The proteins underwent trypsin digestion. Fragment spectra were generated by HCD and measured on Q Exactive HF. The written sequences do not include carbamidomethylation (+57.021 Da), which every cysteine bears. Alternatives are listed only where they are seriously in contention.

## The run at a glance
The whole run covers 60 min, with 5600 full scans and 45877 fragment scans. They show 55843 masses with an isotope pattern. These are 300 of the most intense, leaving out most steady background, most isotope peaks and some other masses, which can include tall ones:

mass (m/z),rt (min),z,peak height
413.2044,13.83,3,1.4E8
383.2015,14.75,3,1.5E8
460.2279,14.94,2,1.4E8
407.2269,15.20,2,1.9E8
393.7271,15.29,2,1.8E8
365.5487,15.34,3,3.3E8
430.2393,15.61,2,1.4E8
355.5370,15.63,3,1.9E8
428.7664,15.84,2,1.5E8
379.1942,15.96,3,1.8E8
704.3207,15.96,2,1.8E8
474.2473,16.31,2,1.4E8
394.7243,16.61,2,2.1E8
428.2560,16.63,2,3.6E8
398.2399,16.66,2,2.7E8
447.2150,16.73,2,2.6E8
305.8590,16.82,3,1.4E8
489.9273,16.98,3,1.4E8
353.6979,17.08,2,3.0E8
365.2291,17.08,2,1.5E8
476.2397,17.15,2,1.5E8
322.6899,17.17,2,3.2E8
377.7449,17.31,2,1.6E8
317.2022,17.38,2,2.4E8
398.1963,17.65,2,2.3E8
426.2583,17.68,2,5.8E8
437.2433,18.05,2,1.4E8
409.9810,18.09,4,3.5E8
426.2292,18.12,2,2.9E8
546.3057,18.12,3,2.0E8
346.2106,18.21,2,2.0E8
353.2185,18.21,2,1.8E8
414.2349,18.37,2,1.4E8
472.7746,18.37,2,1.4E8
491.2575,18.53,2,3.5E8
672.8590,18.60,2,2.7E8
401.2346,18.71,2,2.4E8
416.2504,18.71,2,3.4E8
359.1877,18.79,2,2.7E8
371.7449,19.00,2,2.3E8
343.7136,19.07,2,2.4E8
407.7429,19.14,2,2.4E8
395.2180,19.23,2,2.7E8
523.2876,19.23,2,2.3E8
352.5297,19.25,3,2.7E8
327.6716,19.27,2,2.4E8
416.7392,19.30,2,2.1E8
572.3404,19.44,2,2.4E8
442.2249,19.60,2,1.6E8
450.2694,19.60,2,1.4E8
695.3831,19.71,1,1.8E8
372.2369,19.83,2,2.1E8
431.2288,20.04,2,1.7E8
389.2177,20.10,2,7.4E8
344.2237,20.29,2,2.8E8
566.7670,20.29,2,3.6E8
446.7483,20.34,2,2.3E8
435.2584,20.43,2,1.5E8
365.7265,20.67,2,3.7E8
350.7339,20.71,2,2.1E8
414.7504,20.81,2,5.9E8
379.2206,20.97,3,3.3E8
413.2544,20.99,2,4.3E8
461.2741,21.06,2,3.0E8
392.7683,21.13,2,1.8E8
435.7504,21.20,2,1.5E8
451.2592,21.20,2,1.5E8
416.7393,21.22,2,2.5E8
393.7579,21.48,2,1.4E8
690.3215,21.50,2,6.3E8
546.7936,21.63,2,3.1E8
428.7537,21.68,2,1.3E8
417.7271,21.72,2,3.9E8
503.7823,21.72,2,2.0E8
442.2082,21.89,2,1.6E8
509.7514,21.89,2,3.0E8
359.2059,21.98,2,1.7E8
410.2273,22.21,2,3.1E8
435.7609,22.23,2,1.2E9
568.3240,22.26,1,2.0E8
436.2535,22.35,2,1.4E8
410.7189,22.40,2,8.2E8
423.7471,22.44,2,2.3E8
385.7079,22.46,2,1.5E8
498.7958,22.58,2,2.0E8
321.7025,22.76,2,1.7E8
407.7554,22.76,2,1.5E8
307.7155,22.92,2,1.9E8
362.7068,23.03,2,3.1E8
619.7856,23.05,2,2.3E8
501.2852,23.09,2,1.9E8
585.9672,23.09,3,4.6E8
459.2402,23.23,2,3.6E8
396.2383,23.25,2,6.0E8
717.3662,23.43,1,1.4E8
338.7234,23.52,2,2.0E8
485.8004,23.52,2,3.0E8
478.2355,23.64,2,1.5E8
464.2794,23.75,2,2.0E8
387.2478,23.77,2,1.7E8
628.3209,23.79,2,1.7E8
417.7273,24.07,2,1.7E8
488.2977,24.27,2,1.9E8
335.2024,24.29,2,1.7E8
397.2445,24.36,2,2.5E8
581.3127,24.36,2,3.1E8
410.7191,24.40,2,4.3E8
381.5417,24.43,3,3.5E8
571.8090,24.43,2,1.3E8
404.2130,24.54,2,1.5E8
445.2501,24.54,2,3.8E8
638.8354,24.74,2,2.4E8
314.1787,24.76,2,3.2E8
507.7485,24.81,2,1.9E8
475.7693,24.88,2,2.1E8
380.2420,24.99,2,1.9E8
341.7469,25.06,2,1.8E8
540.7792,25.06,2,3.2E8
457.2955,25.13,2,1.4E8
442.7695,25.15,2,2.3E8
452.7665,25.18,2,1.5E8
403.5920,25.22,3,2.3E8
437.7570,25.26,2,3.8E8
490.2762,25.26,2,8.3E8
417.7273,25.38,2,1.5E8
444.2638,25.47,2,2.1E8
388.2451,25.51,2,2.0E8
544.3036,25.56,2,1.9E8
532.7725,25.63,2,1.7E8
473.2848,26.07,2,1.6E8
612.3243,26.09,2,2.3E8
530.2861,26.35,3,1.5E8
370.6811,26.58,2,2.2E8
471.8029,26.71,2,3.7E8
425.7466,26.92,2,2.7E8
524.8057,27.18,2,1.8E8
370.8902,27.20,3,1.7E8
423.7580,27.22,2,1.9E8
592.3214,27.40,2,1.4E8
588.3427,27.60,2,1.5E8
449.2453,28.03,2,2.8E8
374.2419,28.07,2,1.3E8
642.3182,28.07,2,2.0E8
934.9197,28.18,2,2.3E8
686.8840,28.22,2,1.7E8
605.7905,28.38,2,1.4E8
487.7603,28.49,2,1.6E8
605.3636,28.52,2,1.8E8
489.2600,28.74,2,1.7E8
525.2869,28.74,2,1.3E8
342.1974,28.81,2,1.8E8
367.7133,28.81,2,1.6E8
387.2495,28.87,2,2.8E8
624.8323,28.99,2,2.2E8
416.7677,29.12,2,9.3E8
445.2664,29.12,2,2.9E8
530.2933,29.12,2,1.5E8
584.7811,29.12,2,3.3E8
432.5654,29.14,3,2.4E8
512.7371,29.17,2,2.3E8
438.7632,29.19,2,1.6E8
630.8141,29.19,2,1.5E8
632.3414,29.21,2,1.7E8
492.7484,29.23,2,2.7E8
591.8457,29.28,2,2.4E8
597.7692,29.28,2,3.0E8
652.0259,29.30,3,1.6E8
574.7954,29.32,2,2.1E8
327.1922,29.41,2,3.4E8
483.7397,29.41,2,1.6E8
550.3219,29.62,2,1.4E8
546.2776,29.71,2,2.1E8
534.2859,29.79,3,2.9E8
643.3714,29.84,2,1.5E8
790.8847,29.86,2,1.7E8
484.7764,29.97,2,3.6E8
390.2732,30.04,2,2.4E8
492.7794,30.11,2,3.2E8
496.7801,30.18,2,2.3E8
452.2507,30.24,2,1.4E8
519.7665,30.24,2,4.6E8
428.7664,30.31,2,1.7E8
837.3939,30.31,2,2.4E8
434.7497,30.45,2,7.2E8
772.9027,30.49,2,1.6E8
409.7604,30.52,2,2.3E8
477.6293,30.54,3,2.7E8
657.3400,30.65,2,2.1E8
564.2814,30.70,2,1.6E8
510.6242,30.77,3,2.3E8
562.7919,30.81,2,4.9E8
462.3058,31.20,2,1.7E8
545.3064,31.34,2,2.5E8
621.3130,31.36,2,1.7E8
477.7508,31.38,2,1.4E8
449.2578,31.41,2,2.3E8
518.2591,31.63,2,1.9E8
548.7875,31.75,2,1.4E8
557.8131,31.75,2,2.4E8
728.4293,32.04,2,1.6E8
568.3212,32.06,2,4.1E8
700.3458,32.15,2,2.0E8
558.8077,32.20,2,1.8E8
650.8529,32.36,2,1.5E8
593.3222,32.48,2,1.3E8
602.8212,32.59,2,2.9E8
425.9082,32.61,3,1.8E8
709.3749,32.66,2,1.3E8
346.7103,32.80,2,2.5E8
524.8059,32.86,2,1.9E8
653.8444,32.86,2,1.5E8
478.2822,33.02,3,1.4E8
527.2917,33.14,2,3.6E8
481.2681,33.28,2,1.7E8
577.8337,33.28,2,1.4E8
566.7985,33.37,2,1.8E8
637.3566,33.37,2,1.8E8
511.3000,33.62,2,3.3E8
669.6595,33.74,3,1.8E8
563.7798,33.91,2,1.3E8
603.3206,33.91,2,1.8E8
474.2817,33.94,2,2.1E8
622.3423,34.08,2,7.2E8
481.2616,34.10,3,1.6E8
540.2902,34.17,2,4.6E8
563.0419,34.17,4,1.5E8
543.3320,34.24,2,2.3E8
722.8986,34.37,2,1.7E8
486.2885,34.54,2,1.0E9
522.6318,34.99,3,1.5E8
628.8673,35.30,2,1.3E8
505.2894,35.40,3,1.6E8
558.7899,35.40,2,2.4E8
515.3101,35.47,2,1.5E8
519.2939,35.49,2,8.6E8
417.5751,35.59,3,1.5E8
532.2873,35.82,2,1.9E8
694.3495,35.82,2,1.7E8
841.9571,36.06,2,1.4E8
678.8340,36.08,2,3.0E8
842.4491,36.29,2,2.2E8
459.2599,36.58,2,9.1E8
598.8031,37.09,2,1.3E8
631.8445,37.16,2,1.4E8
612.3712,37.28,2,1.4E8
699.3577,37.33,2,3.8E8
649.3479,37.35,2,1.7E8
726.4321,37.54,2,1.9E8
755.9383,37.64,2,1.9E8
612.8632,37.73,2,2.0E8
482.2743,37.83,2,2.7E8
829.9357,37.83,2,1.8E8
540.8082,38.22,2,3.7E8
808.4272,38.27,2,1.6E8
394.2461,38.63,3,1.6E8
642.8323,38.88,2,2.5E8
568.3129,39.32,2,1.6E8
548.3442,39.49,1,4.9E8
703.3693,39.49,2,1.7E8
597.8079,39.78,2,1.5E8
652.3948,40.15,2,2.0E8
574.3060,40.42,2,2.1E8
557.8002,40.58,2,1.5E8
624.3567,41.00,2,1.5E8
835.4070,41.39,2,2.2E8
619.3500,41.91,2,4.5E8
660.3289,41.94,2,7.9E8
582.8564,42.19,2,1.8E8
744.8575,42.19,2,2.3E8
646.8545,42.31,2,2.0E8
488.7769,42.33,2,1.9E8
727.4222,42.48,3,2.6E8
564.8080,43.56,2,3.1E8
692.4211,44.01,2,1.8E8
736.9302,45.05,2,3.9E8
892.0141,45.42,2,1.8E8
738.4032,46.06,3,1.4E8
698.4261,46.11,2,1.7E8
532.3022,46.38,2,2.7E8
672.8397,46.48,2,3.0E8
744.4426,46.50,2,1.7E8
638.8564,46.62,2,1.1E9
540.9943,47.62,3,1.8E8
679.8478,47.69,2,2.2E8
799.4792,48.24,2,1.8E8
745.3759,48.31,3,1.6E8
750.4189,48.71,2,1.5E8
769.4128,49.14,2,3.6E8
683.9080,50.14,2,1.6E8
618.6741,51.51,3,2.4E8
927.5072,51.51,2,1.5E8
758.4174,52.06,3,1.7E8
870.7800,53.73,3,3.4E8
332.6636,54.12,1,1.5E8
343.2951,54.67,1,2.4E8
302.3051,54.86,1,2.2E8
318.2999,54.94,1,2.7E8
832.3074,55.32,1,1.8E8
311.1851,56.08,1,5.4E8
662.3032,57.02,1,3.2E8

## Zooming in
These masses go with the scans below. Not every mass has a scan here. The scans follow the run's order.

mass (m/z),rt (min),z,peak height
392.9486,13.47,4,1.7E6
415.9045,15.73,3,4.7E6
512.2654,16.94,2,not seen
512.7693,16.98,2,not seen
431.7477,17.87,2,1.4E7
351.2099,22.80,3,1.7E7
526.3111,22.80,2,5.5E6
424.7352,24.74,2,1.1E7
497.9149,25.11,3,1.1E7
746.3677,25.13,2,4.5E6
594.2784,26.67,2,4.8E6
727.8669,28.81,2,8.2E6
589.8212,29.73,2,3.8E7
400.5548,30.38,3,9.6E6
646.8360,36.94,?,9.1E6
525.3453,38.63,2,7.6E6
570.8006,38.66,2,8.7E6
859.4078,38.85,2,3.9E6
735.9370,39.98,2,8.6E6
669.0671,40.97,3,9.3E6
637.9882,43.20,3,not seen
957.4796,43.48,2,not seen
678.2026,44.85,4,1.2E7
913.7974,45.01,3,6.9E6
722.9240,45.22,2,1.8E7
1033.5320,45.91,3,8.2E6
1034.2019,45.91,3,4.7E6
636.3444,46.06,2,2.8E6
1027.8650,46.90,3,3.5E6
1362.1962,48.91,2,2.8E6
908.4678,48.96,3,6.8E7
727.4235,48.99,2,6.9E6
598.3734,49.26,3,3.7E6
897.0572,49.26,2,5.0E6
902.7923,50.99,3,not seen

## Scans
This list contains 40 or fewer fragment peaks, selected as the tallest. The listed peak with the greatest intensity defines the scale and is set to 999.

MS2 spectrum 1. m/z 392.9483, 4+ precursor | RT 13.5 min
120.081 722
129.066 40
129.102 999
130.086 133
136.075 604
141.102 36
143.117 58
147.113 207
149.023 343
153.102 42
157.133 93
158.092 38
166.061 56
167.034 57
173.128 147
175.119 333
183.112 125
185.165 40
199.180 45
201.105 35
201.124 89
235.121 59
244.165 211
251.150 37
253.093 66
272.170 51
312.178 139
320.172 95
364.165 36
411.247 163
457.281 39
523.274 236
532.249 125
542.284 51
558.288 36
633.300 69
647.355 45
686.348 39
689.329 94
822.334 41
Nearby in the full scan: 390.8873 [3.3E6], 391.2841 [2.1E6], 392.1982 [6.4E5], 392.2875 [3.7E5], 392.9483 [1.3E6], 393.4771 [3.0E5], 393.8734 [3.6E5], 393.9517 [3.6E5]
Plausible peptides:
#1 FDHANYGLKPNHR (0.90)
Annotated peaks:
imm(F) 120.081
imm(Y) 136.075
y1-NH3 158.092
y1 175.119
y2 312.178
y7²⁺ 411.247
y4 523.274
b12-NH3²⁺ 689.329

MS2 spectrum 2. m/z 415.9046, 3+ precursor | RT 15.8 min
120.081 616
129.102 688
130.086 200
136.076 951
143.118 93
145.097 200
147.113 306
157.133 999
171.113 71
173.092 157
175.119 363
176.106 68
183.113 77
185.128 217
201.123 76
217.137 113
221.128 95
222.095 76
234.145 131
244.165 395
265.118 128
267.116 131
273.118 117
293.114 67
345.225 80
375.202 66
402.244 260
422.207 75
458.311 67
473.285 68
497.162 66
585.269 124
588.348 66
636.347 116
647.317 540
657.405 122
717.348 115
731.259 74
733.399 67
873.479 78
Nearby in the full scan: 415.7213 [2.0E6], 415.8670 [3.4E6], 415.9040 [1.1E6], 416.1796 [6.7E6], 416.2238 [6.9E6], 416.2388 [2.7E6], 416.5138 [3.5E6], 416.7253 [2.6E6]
Plausible peptides:
#1 KMLAEELKQR (0.60)
Annotated peaks:
y1 175.119
y7 873.479

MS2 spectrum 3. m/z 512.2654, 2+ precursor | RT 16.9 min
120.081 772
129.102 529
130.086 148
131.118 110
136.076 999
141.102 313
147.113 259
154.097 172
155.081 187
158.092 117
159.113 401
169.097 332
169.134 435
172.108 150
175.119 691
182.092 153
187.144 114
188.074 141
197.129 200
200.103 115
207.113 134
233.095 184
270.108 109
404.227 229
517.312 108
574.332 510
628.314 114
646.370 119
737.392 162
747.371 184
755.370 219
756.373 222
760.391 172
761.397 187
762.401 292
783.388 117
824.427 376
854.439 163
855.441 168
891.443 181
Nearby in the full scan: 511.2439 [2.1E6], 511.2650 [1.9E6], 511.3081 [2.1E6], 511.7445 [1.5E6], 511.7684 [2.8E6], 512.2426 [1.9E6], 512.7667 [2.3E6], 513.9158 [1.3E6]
Plausible peptides:
#1 QASYGLGATR (0.99)
Annotated peaks:
imm(Y) 136.076
y1-NH3 158.092
a2 172.108
y1 175.119
b2-H2O 182.092
b2 200.103
b3-NH3 270.108
y4 404.227
y5 517.312
y6 574.332
y7 737.392
y8 824.427

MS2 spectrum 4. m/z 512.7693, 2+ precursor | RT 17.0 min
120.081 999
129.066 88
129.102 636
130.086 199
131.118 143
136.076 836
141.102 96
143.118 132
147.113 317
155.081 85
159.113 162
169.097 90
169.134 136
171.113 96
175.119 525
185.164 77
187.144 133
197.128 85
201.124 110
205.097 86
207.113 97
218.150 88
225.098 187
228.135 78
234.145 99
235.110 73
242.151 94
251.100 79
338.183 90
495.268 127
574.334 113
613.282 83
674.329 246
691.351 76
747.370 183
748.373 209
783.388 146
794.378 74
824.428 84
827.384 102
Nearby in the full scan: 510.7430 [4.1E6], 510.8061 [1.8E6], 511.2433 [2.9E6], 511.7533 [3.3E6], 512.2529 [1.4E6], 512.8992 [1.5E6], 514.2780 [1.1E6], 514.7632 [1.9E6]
Plausible peptides:
#1 QASYGLGATR as its M+1 isotope (0.35)
Annotated peaks:
imm(Y) 136.076
y1 175.119
int. GLG 228.135
int. LGA 242.151
y6 574.334
b8 748.373
y8 824.428

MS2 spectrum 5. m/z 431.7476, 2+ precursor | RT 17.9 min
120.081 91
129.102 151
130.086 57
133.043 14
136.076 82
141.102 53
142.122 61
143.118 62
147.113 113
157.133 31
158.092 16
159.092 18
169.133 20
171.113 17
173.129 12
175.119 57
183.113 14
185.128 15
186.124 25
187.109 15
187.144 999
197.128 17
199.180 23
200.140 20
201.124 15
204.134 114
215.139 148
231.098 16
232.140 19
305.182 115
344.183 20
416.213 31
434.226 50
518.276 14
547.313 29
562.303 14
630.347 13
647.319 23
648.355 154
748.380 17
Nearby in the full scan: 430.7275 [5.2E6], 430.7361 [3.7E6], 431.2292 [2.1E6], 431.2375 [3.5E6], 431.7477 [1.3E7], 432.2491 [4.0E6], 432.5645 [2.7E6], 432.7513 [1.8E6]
Plausible peptides:
#1 TITLETGK (0.99)
Annotated peaks:
y1-H2O 129.102
y1-NH3 130.086
y1 147.113
y2-H2O 186.124
y2-NH3 187.109
a2 187.144
b2-H2O 197.128
y2 204.134
b2 215.139
int. ET 231.098
y3 305.182
int. TLE 344.183
y4-H2O 416.213
y4 434.226
y5 547.313
y6-H2O 630.347
y6 648.355

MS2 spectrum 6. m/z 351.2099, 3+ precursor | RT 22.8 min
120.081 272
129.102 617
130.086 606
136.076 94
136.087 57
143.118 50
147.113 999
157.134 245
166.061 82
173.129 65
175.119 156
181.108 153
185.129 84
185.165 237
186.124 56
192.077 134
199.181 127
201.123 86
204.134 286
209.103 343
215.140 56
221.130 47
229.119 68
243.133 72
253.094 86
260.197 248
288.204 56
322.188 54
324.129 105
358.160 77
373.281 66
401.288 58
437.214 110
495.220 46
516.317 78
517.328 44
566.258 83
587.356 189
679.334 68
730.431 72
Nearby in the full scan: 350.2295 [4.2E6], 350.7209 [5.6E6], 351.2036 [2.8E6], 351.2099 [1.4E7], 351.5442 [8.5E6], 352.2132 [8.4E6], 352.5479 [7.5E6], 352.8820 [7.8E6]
Plausible peptides:
#1 IAHDLEIIK (0.99)
Annotated peaks:
y1-H2O 129.102
y1-NH3 130.086
y1 147.113
a2 157.134
b2 185.129
y2 260.197
b3 322.188
int. AHD 324.129
int. DLE 358.160
y3 373.281
b4 437.214
int. HDLE 495.220
b6 679.334
y6 730.431

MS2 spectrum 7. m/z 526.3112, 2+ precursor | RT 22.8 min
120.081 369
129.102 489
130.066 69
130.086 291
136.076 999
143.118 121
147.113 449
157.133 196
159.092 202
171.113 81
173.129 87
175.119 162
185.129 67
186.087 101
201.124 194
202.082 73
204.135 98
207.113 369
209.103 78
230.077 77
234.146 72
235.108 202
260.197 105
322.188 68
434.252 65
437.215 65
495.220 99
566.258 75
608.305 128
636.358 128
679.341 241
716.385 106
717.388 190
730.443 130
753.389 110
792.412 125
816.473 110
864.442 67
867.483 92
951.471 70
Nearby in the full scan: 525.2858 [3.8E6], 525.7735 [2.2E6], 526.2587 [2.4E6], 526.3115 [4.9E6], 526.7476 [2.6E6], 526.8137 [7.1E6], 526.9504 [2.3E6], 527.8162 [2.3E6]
Same neutral mass as scan 6, at another charge and at about the same time. Recurring here: scan 6's b2, b3, b4, b6, y1, y2 and y6.
Plausible peptides:
#1 IAHDLEIIK (0.99)
Annotated peaks:
y1-H2O 129.102
y1-NH3 130.086
y1 147.113
a2 157.133
b2 185.129
y2 260.197
b3 322.188
y7²⁺ 434.252
b4 437.215
int. HDLE 495.220
b6 679.341
y6 730.443

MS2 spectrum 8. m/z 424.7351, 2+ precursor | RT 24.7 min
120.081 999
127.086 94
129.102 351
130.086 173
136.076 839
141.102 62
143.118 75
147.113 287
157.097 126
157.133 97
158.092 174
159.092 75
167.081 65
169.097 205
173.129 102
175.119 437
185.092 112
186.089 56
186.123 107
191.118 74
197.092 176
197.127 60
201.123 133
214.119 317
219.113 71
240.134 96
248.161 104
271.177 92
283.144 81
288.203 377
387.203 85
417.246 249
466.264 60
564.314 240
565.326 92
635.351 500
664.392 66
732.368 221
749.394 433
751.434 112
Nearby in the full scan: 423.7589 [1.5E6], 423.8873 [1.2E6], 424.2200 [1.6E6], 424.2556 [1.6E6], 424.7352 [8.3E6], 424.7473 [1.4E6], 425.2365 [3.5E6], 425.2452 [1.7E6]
Plausible peptides:
#1 VNAEFLR (0.85)
Annotated peaks:
imm(F) 120.081
y1-NH3 158.092
y1 175.119
int. NA 186.089
a2 186.123
b2-NH3 197.092
b2 214.119
y2-NH3 271.177
y2 288.203
y4 564.314
y5 635.351
y6-NH3 732.368
y6 749.394

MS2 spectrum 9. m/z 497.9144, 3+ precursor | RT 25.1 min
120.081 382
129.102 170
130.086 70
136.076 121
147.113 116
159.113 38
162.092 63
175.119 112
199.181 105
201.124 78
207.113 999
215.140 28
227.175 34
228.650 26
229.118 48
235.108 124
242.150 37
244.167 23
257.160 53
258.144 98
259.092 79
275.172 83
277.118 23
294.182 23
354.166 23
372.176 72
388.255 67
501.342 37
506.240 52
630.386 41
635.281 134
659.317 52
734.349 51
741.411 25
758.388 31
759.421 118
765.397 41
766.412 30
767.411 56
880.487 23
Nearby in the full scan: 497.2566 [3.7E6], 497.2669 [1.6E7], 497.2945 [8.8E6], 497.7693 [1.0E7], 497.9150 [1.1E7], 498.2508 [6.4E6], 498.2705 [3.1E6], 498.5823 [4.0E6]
Plausible peptides:
#1 VKEGMNVVEAMER (0.90)
Annotated peaks:
y1 175.119
y4 506.240
y5 635.281
b6 659.317
y6 734.349
b7 758.388

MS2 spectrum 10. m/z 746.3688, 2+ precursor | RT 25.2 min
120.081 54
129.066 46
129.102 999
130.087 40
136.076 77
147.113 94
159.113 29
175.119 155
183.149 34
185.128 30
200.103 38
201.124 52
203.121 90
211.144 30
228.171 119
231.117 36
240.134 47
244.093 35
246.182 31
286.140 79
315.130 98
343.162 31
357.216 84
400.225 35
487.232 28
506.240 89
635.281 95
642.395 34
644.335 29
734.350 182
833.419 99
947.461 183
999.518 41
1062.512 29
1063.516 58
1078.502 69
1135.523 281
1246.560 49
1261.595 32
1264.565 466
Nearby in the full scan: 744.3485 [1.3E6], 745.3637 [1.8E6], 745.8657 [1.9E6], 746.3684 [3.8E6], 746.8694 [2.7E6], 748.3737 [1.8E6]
The same neutral mass as scan 9, at another charge and at about the same time. The peaks in common include scan 9's y1, y4, y5 and y6.
Plausible peptides:
#1 VKEGMNVVEAMER (0.99)
Annotated peaks:
y1 175.119
b2-NH3 211.144
b2 228.171
b3 357.216
y4 506.240
y5 635.281
y6 734.350
y7 833.419
y8 947.461
y9 1078.502
y10 1135.523
y11-H2O 1246.560
y11 1264.565

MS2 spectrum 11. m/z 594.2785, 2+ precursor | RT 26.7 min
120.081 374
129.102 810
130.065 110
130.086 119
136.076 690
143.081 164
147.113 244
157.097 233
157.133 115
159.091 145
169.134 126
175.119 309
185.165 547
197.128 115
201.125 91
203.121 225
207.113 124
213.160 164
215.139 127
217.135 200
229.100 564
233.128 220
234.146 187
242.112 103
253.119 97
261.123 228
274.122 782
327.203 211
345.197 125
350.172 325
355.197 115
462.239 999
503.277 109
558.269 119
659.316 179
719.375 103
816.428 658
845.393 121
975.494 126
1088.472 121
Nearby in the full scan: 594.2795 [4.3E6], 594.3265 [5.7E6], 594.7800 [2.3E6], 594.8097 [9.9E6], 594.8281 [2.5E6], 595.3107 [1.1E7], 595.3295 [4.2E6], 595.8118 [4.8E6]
Plausible peptides:
#1 VGADWTYYGR (0.99)
Annotated peaks:
a2 129.102
imm(Y) 136.076
b2 157.097
imm(W) 159.091
y1 175.119
y4 558.269
y5 659.316
y6 845.393
y9 1088.472
Probably co-isolated: AAMVPSGIPMSK/2 at m/z 594.81, with b2 143.081, y1 147.113, y2 234.146, b3 274.122, y4 462.239, y7 719.375, y8 816.428

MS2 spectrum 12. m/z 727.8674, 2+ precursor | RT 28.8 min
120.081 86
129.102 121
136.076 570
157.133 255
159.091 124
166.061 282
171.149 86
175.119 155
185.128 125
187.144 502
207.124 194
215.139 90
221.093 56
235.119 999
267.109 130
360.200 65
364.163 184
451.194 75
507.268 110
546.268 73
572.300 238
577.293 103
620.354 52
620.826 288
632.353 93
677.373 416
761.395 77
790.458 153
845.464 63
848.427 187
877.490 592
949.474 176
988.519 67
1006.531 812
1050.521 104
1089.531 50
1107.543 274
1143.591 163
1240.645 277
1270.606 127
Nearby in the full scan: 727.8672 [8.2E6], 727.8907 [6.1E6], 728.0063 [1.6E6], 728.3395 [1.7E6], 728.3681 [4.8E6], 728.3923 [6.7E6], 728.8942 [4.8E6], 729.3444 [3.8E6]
Plausible peptides:
#1 ALYGTTSETAVWR (0.99)
Annotated peaks:
imm(Y) 136.076
a2 157.133
imm(W) 159.091
y1 175.119
b2 185.128
y5 632.353
y6 761.395
y7 848.427
y8 949.474
y9 1050.521
y10-H2O 1089.531
y10 1107.543
y11 1270.606
Probably co-isolated: TIPHESIGIFGAGR/2 at m/z 727.89, with b2 215.139, y4 360.200, y5 507.268, y6 620.354, y7 677.373, y8 790.458, y9 877.490, y10 1006.531, y11 1143.591, y12 1240.645

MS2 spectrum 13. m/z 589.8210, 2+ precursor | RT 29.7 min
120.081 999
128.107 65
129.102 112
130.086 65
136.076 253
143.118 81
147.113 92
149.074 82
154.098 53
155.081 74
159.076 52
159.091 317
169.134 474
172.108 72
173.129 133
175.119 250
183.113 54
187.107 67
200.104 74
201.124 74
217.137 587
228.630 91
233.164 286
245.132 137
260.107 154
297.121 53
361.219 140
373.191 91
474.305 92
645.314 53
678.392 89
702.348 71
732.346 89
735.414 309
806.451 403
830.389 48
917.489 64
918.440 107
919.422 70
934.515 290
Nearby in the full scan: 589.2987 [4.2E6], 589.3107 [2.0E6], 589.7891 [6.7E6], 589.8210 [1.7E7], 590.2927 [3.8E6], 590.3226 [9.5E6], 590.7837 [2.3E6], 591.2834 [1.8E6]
Plausible peptides:
#1 IMQAGGFISVR (0.99)
Annotated peaks:
imm(F) 120.081
int. QA-CO 172.108
int. IS-CO 173.129
y1 175.119
int. IS-H2O 183.113
int. SV 187.107
int. QA 200.104
int. IS 201.124
a2 217.137
b2 245.132
int. MQ 260.107
y3 361.219
b3 373.191
y4 474.305
y6 678.392
y7 735.414
y8 806.451
y9-NH3 917.489
y9 934.515

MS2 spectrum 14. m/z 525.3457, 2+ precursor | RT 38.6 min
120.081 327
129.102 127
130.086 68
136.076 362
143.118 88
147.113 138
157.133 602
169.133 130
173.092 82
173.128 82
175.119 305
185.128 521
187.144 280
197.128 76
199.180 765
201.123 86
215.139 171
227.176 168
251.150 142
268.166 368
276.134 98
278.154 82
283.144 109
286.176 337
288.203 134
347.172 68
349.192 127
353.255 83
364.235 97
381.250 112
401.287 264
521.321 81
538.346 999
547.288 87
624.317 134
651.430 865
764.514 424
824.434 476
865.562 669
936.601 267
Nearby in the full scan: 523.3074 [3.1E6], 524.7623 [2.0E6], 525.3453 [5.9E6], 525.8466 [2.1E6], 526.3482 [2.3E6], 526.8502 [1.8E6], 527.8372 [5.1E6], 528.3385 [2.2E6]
Plausible peptides:
#1 LATLIHLLR (0.99)
Annotated peaks:
a2 157.133
int. AT 173.092
y1 175.119
b2 185.128
int. TL-CO 187.144
int. TL-H2O 197.128
int. LI-CO 199.180
int. TL 215.139
int. LI 227.176
int. IH 251.150
b3-H2O 268.166
b3 286.176
y2 288.203
int. LIH 364.235
b4-H2O 381.250
y3 401.287
y4-NH3 521.321
y4 538.346
y5 651.430
y6 764.514
y7 865.562
y8 936.601

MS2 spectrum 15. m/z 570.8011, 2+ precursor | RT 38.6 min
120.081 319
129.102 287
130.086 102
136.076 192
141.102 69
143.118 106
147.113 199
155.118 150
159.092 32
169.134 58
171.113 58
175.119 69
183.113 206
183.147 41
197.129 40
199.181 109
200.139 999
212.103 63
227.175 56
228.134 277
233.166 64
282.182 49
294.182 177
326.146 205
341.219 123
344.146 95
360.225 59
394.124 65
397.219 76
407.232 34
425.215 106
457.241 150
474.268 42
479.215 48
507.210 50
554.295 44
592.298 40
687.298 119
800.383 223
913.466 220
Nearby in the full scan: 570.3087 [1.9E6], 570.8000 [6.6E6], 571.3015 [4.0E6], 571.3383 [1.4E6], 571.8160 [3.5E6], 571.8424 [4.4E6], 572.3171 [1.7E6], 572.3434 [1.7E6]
Plausible peptides: no peptide assigned

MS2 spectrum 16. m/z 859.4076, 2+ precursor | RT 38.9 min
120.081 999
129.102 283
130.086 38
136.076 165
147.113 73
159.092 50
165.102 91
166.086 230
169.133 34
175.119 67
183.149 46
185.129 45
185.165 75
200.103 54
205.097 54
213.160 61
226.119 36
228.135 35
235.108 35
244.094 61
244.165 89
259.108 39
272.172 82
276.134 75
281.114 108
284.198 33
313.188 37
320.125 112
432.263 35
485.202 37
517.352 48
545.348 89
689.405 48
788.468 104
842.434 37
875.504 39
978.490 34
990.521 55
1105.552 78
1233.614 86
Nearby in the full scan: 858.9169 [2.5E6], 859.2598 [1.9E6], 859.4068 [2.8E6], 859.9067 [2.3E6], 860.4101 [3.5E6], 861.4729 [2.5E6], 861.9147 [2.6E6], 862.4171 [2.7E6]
Plausible peptides:
#1 KVGFIGSVSDDQFGDF (0.99)
Annotated peaks:
imm(F) 120.081
y1 166.086
int. GF 205.097
int. DQ 244.094
int. QF 276.134
y2 281.114
y3-H2O 320.125
b4 432.263
y4 485.202
a5 517.352
b5 545.348
b7 689.405
b8 788.468
b9 875.504
b10 990.521
b11 1105.552
b12 1233.614

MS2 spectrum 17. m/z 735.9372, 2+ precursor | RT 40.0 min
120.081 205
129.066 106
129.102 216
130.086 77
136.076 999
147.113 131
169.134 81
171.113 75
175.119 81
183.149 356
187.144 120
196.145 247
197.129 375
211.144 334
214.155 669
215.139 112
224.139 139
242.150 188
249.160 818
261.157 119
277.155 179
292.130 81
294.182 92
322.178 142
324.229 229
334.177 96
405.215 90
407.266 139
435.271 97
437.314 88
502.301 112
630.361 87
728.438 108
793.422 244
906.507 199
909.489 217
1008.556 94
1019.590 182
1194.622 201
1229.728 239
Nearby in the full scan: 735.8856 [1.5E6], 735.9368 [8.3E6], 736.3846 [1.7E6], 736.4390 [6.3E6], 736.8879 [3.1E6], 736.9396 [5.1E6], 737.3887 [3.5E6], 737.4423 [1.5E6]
Plausible peptides:
#1 QLPLLLYQIQNK (0.99)
Annotated peaks:
y1-H2O 129.102
y1-NH3 130.086
imm(Y) 136.076
y1 147.113
int. LP-CO 183.149
int. LP 211.144
a2 214.155
b2-H2O 224.139
b2 242.150
int. LY-CO 249.160
y2 261.157
int. LY 277.155
int. YQ 292.130
b3-NH3 322.178
int. LPL 324.229
int. LYQ 405.215
int. LPLL 437.314
y4 502.301
y5 630.361
int. PLLLYQ 728.438
y6 793.422
y7 906.507
y8 1019.590
y10 1229.728

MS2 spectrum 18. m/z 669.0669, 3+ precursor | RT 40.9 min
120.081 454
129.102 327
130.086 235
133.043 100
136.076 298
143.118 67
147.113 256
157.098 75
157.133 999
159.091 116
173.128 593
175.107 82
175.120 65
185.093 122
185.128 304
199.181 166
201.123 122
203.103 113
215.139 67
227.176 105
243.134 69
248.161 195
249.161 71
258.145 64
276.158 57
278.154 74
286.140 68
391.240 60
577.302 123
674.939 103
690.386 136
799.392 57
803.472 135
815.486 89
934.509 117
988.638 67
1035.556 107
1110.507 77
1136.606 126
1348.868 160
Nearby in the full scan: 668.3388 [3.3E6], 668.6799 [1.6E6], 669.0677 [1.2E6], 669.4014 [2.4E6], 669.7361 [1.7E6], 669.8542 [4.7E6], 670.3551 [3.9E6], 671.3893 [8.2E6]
Plausible peptides:
#1 AIEDGGLPAVARPILLGITK as its M+1 isotope (0.60)
Annotated peaks:
y1-H2O 129.102
y1-NH3 130.086
y1 147.113
a2 157.133
b2 185.128
y4-NH3²⁺ 201.123
y2 248.161
y13²⁺ 674.939
y13 1348.868

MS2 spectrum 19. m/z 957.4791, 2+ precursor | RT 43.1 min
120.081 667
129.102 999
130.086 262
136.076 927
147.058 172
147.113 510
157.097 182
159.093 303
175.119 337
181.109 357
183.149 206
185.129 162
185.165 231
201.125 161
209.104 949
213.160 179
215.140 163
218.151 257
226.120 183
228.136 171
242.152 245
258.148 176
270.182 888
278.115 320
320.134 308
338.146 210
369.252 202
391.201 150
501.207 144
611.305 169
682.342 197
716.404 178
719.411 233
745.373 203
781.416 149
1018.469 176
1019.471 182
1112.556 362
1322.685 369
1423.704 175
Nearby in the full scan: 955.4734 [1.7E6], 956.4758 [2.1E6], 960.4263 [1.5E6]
Plausible peptides:
#1 HAEYMTTLAIVASTFEK as its M+2 isotope (0.99)
Annotated peaks:
imm(F) 120.081
y1-H2O 129.102
y1-NH3 130.086
imm(Y) 136.076
y1 147.113
a2 181.109
int. LA 185.129
int. IV-CO 185.165
b2 209.104
int. IV 213.160
int. TL 215.140
y2-H2O 258.148
b3-H2O 320.134
b3 338.146
b4 501.207
y5 611.305
y6 682.342
b14²⁺ 745.373
y7 781.416
b9 1018.469
b9 isotope 1019.471

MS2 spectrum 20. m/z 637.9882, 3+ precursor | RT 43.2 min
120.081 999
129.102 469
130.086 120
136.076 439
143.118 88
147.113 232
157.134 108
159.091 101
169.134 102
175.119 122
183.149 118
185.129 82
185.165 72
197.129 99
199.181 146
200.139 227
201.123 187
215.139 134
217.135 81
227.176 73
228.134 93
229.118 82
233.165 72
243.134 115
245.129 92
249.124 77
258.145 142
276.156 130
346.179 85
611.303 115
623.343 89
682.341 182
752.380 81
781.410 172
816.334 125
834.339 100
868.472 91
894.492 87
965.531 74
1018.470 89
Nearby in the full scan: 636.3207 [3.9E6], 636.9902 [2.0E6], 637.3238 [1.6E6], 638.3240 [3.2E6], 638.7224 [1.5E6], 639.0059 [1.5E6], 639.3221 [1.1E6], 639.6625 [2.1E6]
Plausible peptides:
#1 HAEYMTTLAIVASTFEK (0.99)
Annotated peaks:
imm(F) 120.081
y1-H2O 129.102
y1-NH3 130.086
imm(Y) 136.076
y1 147.113
int. LA-CO 157.134
int. LA 185.129
int. TL-H2O 197.129
int. TL 215.139
int. TF 249.124
y2-H2O 258.145
y2 276.156
y5 611.303
y6 682.341
y7 781.410
b7-H2O 816.334
b7 834.339
y8 894.492
y9 965.531
b9 1018.470

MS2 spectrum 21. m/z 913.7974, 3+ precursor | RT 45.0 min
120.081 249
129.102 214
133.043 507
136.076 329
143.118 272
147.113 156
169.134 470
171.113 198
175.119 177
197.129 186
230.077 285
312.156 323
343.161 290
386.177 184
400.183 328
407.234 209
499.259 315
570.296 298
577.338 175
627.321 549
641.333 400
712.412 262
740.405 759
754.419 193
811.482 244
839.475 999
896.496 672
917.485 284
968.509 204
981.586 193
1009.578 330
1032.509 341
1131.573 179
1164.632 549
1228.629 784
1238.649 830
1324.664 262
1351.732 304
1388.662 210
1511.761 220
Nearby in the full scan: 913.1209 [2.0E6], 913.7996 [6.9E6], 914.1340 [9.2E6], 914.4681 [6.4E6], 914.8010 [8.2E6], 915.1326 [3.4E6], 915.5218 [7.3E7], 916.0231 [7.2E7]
Plausible peptides:
#1 RNDIQIVGINDLCPVDYLAYM[Oxidation]LK (0.99)
Annotated peaks:
y1-H2O 129.102
imm(C(cam)) 133.043
imm(Y) 136.076
int. GI-CO 143.118
y1 147.113
int. PV-CO 169.134
int. GI 171.113
int. PV 197.129
int. ND 230.077
int. PVD 312.156
int. NDI 343.161
b3 386.177
int. GIND 400.183
y3 407.234
b4 499.259
y4 570.296
y5-CH4SO 577.338
b5 627.321
y5 641.333
a6 712.412
b6 740.405
y6 754.419
a7 811.482
b7 839.475
b8 896.496
y7 917.485
y8-CH4SO 968.509
a9 981.586
b9 1009.578
y8 1032.509
y9 1131.573
y10-CH4SO 1164.632
y10 1228.629
b11 1238.649
y11-CH4SO 1324.664
b12 1351.732
y11 1388.662
b13 1511.761

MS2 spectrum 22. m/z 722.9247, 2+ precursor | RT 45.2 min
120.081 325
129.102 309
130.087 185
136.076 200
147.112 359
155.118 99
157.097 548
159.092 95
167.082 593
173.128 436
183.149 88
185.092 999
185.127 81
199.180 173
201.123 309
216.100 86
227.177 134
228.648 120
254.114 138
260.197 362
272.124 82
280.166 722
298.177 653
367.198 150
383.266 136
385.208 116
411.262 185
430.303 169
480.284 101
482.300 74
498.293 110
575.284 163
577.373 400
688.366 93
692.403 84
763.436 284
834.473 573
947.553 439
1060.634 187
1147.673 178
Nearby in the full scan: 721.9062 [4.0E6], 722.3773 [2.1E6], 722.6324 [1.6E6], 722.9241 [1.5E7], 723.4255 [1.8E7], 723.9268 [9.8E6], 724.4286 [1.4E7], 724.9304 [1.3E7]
Plausible peptides:
#1 LSPSLLAADFGILK (0.99)
Annotated peaks:
imm(F) 120.081
y1-H2O 129.102
y1-NH3 130.087
y1 147.112
int. SP-CO 157.097
int. SP-H2O 167.082
a2 173.128
int. SP 185.092
int. LA 185.127
int. LL-CO 199.180
b2 201.123
int. LL 227.177
int. SPS-H2O 254.114
y2 260.197
int. SPS 272.124
b3-H2O 280.166
b3 298.177
b4-H2O 367.198
b4 385.208
int. PSLL 411.262
y4 430.303
b5-H2O 480.284
int. PSLLA 482.300
b5 498.293
y5 577.373
y6 692.403
y7 763.436
y8 834.473
y9 947.553
y10 1060.634
y11 1147.673

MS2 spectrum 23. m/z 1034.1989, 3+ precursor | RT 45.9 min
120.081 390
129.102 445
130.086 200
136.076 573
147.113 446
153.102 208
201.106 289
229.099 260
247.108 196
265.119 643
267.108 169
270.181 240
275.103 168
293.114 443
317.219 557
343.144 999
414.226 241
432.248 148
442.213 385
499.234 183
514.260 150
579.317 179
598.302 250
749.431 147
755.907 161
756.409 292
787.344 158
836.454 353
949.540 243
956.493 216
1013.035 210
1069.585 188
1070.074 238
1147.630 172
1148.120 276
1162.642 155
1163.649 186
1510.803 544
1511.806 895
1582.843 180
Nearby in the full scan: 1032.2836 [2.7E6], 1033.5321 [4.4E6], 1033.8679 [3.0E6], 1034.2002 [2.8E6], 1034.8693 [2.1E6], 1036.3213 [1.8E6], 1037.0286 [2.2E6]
Plausible peptides:
#1 EFAPM[Oxidation]NVGVILSGGQ[Deamidated]APGGHNVISGLFDGIK as its M+2 isotope (0.45)
#2 EFAPM[Oxidation]NVGVILSGGQAPGGHN[Deamidated]VISGLFDGIK as its M+2 isotope (0.40)
#3 EFAPM[Oxidation]NVGVILSGGQAPGGHNVISGLFDGIK as its M+3 isotope (0.05)
The extra dalton could be deamidation or an isotope peak.
Annotated peaks (top candidate):
imm(F) 120.081
y1-H2O 129.102
y1-NH3 130.086
y1 147.113
int. GVI 270.181
y3 317.219
y4 432.248
y5 579.317
y7 749.431
y15²⁺ 755.907
y15²⁺ isotope 756.409
b7-H2O 787.344
y8 836.454
y9 949.540
y20²⁺ 956.493
y21²⁺ 1013.035
y22²⁺ 1069.585
y24²⁺ 1147.630
y11 1162.642
y11 isotope 1163.649
y15 1510.803
y15 isotope 1511.806

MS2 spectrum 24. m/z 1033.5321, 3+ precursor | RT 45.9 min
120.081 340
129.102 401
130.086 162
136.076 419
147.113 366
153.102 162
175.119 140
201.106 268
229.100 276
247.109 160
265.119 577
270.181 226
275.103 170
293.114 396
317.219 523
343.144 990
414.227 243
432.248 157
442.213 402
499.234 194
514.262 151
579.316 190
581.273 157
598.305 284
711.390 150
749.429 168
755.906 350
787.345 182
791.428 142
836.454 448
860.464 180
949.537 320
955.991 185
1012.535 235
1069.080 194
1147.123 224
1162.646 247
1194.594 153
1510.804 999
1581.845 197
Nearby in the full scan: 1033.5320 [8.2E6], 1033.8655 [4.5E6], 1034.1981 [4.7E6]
Plausible peptides:
#1 EFAPM[Oxidation]NVGVILSGGQAPGGHNVISGLFDGIK as its M+1 isotope (0.90)
Annotated peaks:
imm(F) 120.081
y1-H2O 129.102
y1-NH3 130.086
y1 147.113
int. GVI 270.181
y3 317.219
y4 432.248
y5 579.316
y7 749.429
y15²⁺ 755.906
b7-H2O 787.345
y16²⁺ 791.428
y8 836.454
y9 949.537
y20²⁺ 955.991
y21²⁺ 1012.535
y22²⁺ 1069.080
y24²⁺ 1147.123
y11 1162.646
b25-H2O²⁺ 1194.594
y15 1510.804
y16 1581.845

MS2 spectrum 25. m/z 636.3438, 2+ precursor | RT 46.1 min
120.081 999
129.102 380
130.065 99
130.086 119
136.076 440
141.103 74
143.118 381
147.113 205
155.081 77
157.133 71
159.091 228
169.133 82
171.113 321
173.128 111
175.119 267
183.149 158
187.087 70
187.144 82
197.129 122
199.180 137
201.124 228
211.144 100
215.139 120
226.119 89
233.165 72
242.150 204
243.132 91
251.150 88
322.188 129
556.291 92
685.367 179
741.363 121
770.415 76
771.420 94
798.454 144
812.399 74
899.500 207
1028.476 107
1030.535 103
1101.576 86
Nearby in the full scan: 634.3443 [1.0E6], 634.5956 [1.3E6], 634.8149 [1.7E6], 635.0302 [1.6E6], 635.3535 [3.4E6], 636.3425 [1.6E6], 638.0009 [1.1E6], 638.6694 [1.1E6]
Plausible peptides:
#1 GLAMTLSYLFR (0.99)
Annotated peaks:
imm(F) 120.081
imm(Y) 136.076
a2 143.118
b2 171.113
int. LS-CO 173.128
y1 175.119
int. TL-CO 187.144
int. TL-H2O 197.129
int. LS 201.124
int. TL 215.139
b3 242.150
y2 322.188
y5 685.367
y6 798.454
y7 899.500
y8 1030.535
y9 1101.576

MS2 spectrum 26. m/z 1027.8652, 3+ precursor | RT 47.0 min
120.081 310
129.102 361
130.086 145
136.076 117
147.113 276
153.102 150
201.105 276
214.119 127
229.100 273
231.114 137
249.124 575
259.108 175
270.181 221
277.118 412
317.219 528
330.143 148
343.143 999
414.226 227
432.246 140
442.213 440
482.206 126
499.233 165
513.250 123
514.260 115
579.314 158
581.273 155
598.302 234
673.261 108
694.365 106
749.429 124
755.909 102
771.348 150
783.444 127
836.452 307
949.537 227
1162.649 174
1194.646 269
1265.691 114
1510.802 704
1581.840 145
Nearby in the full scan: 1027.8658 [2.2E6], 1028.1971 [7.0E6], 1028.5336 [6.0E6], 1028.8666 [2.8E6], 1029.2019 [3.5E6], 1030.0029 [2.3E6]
Plausible peptides:
#1 EFAPMNVGVILSGGQAPGGHNVISGLFDGIK (0.90)
Annotated peaks:
imm(F) 120.081
y1-H2O 129.102
y1-NH3 130.086
y1 147.113
int. PM-CO 201.105
int. NV 214.119
int. PM 229.100
a2 249.124
b2-H2O 259.108
int. GVI 270.181
b2 277.118
y3 317.219
b3-H2O 330.143
int. PMN 343.143
y4 432.246
int. PMNV 442.213
int. PMNVG 499.233
y5 579.314
int. PMNVGV 598.302
b6-NH3 673.261
y15²⁺ 755.909
b7-H2O 771.348
y8 836.452
y9 949.537
y11 1162.649
y15 1510.802
y16 1581.840

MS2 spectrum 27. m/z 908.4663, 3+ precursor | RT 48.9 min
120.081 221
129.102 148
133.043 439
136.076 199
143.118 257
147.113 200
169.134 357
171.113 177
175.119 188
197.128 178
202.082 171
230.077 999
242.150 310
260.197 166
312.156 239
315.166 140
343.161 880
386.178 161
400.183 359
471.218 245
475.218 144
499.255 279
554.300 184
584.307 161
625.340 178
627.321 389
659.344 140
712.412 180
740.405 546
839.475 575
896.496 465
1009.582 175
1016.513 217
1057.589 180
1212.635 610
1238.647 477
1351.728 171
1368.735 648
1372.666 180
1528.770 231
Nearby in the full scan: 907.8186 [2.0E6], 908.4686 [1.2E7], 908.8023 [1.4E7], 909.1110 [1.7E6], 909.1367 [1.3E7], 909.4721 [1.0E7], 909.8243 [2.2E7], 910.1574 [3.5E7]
Against scan 21, the neutral mass is about 15.99 Da lighter. Recurring here: that scan's b5, b6, b7, b8, b9, b11, b12 and y1. Shifted by that mass: scan 21's y4 to 554.300, y5 to 625.340, y8 to 1016.513, y10 to 1212.635, y11 to 1372.666.
Plausible peptides:
#1 RNDIQIVGINDLCPVDYLAYMLK (0.99)
Annotated peaks:
y1-H2O 129.102
imm(C(cam)) 133.043
imm(Y) 136.076
int. GI-CO 143.118
y1 147.113
int. PV-CO 169.134
int. GI 171.113
int. PV 197.128
int. ND-CO 202.082
int. ND 230.077
int. IQ 242.150
y2 260.197
int. PVD 312.156
int. NDI 343.161
b3 386.178
int. GIND 400.183
int. NDIQ 471.218
int. PVDY 475.218
y4 554.300
y5 625.340
b5 627.321
int. PVDYLA 659.344
a6 712.412
b6 740.405
b7 839.475
b8 896.496
b9 1009.582
y8 1016.513
y10 1212.635
b11 1238.647
b12 1351.728
y11 1372.666

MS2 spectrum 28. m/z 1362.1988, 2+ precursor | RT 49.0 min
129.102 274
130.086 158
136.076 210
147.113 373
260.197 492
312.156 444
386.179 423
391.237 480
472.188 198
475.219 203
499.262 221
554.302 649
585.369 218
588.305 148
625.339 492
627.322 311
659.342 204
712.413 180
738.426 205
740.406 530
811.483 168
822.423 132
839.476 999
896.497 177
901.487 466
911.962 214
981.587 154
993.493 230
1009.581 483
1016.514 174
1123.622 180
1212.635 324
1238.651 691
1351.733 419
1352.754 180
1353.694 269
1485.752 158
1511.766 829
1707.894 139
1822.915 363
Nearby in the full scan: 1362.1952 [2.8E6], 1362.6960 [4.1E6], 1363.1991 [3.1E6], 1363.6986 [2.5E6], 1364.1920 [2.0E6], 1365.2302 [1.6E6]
Same neutral mass as scan 27, at another charge and at about the same time. Shared peaks include that scan's b11, b12, y1, y2, y4, y5, y8 and y10.
Plausible peptides:
#1 RNDIQIVGINDLCPVDYLAYMLK (0.99)
Annotated peaks:
y1-H2O 129.102
y1-NH3 130.086
imm(Y) 136.076
y1 147.113
y2 260.197
int. PVD 312.156
b3 386.179
y3 391.237
int. CPVD 472.188
int. PVDY 475.219
b4 499.262
y4 554.302
int. PVDYL 588.305
y5 625.339
b5 627.322
int. PVDYLA 659.342
a6 712.413
y6 738.426
b6 740.406
a7 811.483
b7 839.476
b8 896.497
y7 901.487
b16²⁺ 911.962
a9 981.587
b17²⁺ 993.493
b9 1009.581
y8 1016.514
b10 1123.622
y10 1212.635
b11 1238.651
b12 1351.733
p-NH3²⁺ 1353.694
y12 1485.752
b13 1511.766
b15 1707.894
b16 1822.915

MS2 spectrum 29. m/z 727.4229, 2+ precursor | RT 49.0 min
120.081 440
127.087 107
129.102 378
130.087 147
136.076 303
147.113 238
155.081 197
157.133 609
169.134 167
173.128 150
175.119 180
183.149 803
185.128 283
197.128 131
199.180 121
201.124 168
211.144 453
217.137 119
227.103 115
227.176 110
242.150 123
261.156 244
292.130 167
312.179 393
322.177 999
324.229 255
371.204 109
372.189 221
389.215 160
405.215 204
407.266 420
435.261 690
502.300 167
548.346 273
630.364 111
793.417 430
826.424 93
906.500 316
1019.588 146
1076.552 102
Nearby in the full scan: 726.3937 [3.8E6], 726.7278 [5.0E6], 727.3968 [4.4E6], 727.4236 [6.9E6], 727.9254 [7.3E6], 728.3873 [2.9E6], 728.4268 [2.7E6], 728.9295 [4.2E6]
Against scan 17, the neutral mass is about 17.03 Da lighter. Shared peaks include that scan's y1, y2, y4, y5, y6, y7 and y8.
Plausible peptides:
#1 [Gln->pyro-Glu]-QLPLLLYQIQNK (0.99)
Annotated peaks:
y1-H2O 129.102
y1-NH3 130.087
imm(Y) 136.076
y1 147.113
int. LP-CO 183.149
a2 197.128
int. LL-CO 199.180
int. LP 211.144
int. LL 227.176
int. QI 242.150
y2 261.156
int. YQ 292.130
b3 322.177
int. LPL 324.229
y3-H2O 371.204
y3-NH3 372.189
y3 389.215
int. LYQ 405.215
a4 407.266
b4 435.261
y4 502.300
b5 548.346
y5 630.364
y6 793.417
y7 906.500
y8 1019.588

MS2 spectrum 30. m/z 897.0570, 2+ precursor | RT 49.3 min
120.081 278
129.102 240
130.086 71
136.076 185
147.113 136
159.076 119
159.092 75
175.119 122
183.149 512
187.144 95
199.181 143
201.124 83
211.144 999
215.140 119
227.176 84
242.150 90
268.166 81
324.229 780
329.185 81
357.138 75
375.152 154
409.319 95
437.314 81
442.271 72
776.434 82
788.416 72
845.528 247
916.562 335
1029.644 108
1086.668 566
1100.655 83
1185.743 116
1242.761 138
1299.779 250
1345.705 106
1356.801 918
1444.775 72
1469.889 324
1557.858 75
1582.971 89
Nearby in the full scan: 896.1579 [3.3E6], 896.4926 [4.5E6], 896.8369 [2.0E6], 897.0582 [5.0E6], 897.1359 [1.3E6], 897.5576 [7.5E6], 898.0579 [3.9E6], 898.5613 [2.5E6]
Plausible peptides:
#1 PLLIGGGVGIAPLIYLAR (0.99)
Annotated peaks:
imm(Y) 136.076
y1 175.119
a2 183.149
int. LL-CO 199.181
b2 211.144
int. LL 227.176
int. GIA 242.150
b3 324.229
a4 409.319
b4 437.314
y7 845.528
y8 916.562
y9 1029.644
y10 1086.668
y11 1185.743
y12 1242.761
y13 1299.779
y14 1356.801
y15 1469.889
y16 1582.971

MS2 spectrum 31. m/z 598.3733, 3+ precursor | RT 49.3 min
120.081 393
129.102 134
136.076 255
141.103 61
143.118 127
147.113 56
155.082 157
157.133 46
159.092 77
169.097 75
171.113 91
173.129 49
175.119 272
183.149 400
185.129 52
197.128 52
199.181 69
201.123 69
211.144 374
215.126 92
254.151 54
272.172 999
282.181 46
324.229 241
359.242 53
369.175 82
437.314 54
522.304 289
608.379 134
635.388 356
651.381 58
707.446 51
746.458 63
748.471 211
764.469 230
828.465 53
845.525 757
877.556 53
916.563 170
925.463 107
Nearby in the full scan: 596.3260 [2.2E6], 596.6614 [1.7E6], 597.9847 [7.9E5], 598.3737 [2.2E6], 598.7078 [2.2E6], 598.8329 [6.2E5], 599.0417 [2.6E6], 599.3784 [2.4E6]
The same neutral mass as scan 30, in a different charge state and at about the same time. Recurring here: that scan's b2, b3, b4, y1, y7 and y8.
Plausible peptides:
#1 PLLIGGGVGIAPLIYLAR (0.99)
Annotated peaks:
imm(Y) 136.076
int. AP-CO 141.103
int. IG-CO 143.118
int. IA-CO 157.133
int. AP 169.097
int. IG 171.113
y1 175.119
a2 183.149
int. IA 185.129
b2 211.144
int. IAP 282.181
b3 324.229
y3 359.242
b4 437.314
y4 522.304
b7 608.379
y5 635.388
b8 707.446
b9-H2O 746.458
y6 748.471
b9 764.469
y7 845.525
b10 877.556
y8 916.563

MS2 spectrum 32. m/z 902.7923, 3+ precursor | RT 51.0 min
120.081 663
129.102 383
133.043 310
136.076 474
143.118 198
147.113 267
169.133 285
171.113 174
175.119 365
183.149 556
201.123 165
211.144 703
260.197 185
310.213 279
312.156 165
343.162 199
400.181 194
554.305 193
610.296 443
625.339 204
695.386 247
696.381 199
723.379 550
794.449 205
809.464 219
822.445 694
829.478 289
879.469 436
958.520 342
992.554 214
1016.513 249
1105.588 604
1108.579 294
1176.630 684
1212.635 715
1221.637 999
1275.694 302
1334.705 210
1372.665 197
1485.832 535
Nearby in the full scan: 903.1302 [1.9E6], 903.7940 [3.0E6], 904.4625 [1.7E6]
Plausible peptides:
#1 RN[Ammonia-loss]DIQIVGINDLCPVDYLAYMLK (0.45)
#2 RNDIQ[Ammonia-loss]IVGINDLCPVDYLAYMLK (0.25)
The site of the modification is ambiguous.
Annotated peaks (top candidate):
y1-H2O 129.102
imm(C(cam)) 133.043
imm(Y) 136.076
int. GI-CO 143.118
y1 147.113
int. GI 171.113
y2 260.197
int. PVD 312.156
int. IND 343.162
int. GIND 400.181
y4 554.305
b5 610.296
y5 625.339
a6 695.386
b6 723.379
a7 794.449
b7 822.445
b8 879.469
b9 992.554
y8 1016.513
y10 1212.635
b12 1334.705
y11 1372.665

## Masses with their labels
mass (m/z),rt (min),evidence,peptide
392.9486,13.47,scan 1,FDHANYGLKPNHR
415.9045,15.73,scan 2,KMLAEELKQR (uncertain)
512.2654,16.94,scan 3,QASYGLGATR
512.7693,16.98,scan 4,QASYGLGATR as its M+1 isotope (only a guess)
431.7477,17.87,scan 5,TITLETGK
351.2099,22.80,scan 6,IAHDLEIIK
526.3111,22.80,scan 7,IAHDLEIIK
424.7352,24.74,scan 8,VNAEFLR
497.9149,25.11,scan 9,VKEGMNVVEAMER
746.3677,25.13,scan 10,VKEGMNVVEAMER
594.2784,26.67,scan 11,VGADWTYYGR
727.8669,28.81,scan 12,ALYGTTSETAVWR
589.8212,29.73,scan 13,IMQAGGFISVR
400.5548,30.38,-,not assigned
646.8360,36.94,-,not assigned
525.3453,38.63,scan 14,LATLIHLLR
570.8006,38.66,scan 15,not assigned
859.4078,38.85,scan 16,KVGFIGSVSDDQFGDF
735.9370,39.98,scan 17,QLPLLLYQIQNK
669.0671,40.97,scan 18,AIEDGGLPAVARPILLGITK as its M+1 isotope (uncertain)
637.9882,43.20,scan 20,HAEYMTTLAIVASTFEK
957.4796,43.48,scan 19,HAEYMTTLAIVASTFEK as its M+2 isotope
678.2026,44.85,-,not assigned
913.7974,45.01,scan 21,RNDIQIVGINDLCPVDYLAYM[Oxidation]LK
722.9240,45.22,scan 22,LSPSLLAADFGILK
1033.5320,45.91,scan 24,EFAPM[Oxidation]NVGVILSGGQAPGGHNVISGLFDGIK as its M+1 isotope
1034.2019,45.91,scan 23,EFAPM[Oxidation]NVGVILSGGQ[Deamidated]APGGHNVISGLFDGIK as its M+2 isotope (uncertain)
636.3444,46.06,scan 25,GLAMTLSYLFR
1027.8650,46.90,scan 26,EFAPMNVGVILSGGQAPGGHNVISGLFDGIK
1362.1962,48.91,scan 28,RNDIQIVGINDLCPVDYLAYMLK
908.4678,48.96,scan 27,RNDIQIVGINDLCPVDYLAYMLK
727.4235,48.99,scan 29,[Gln->pyro-Glu]-QLPLLLYQIQNK
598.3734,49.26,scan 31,PLLIGGGVGIAPLIYLAR
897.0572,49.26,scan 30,PLLIGGGVGIAPLIYLAR
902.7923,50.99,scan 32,RN[Ammonia-loss]DIQIVGINDLCPVDYLAYMLK (only a guess)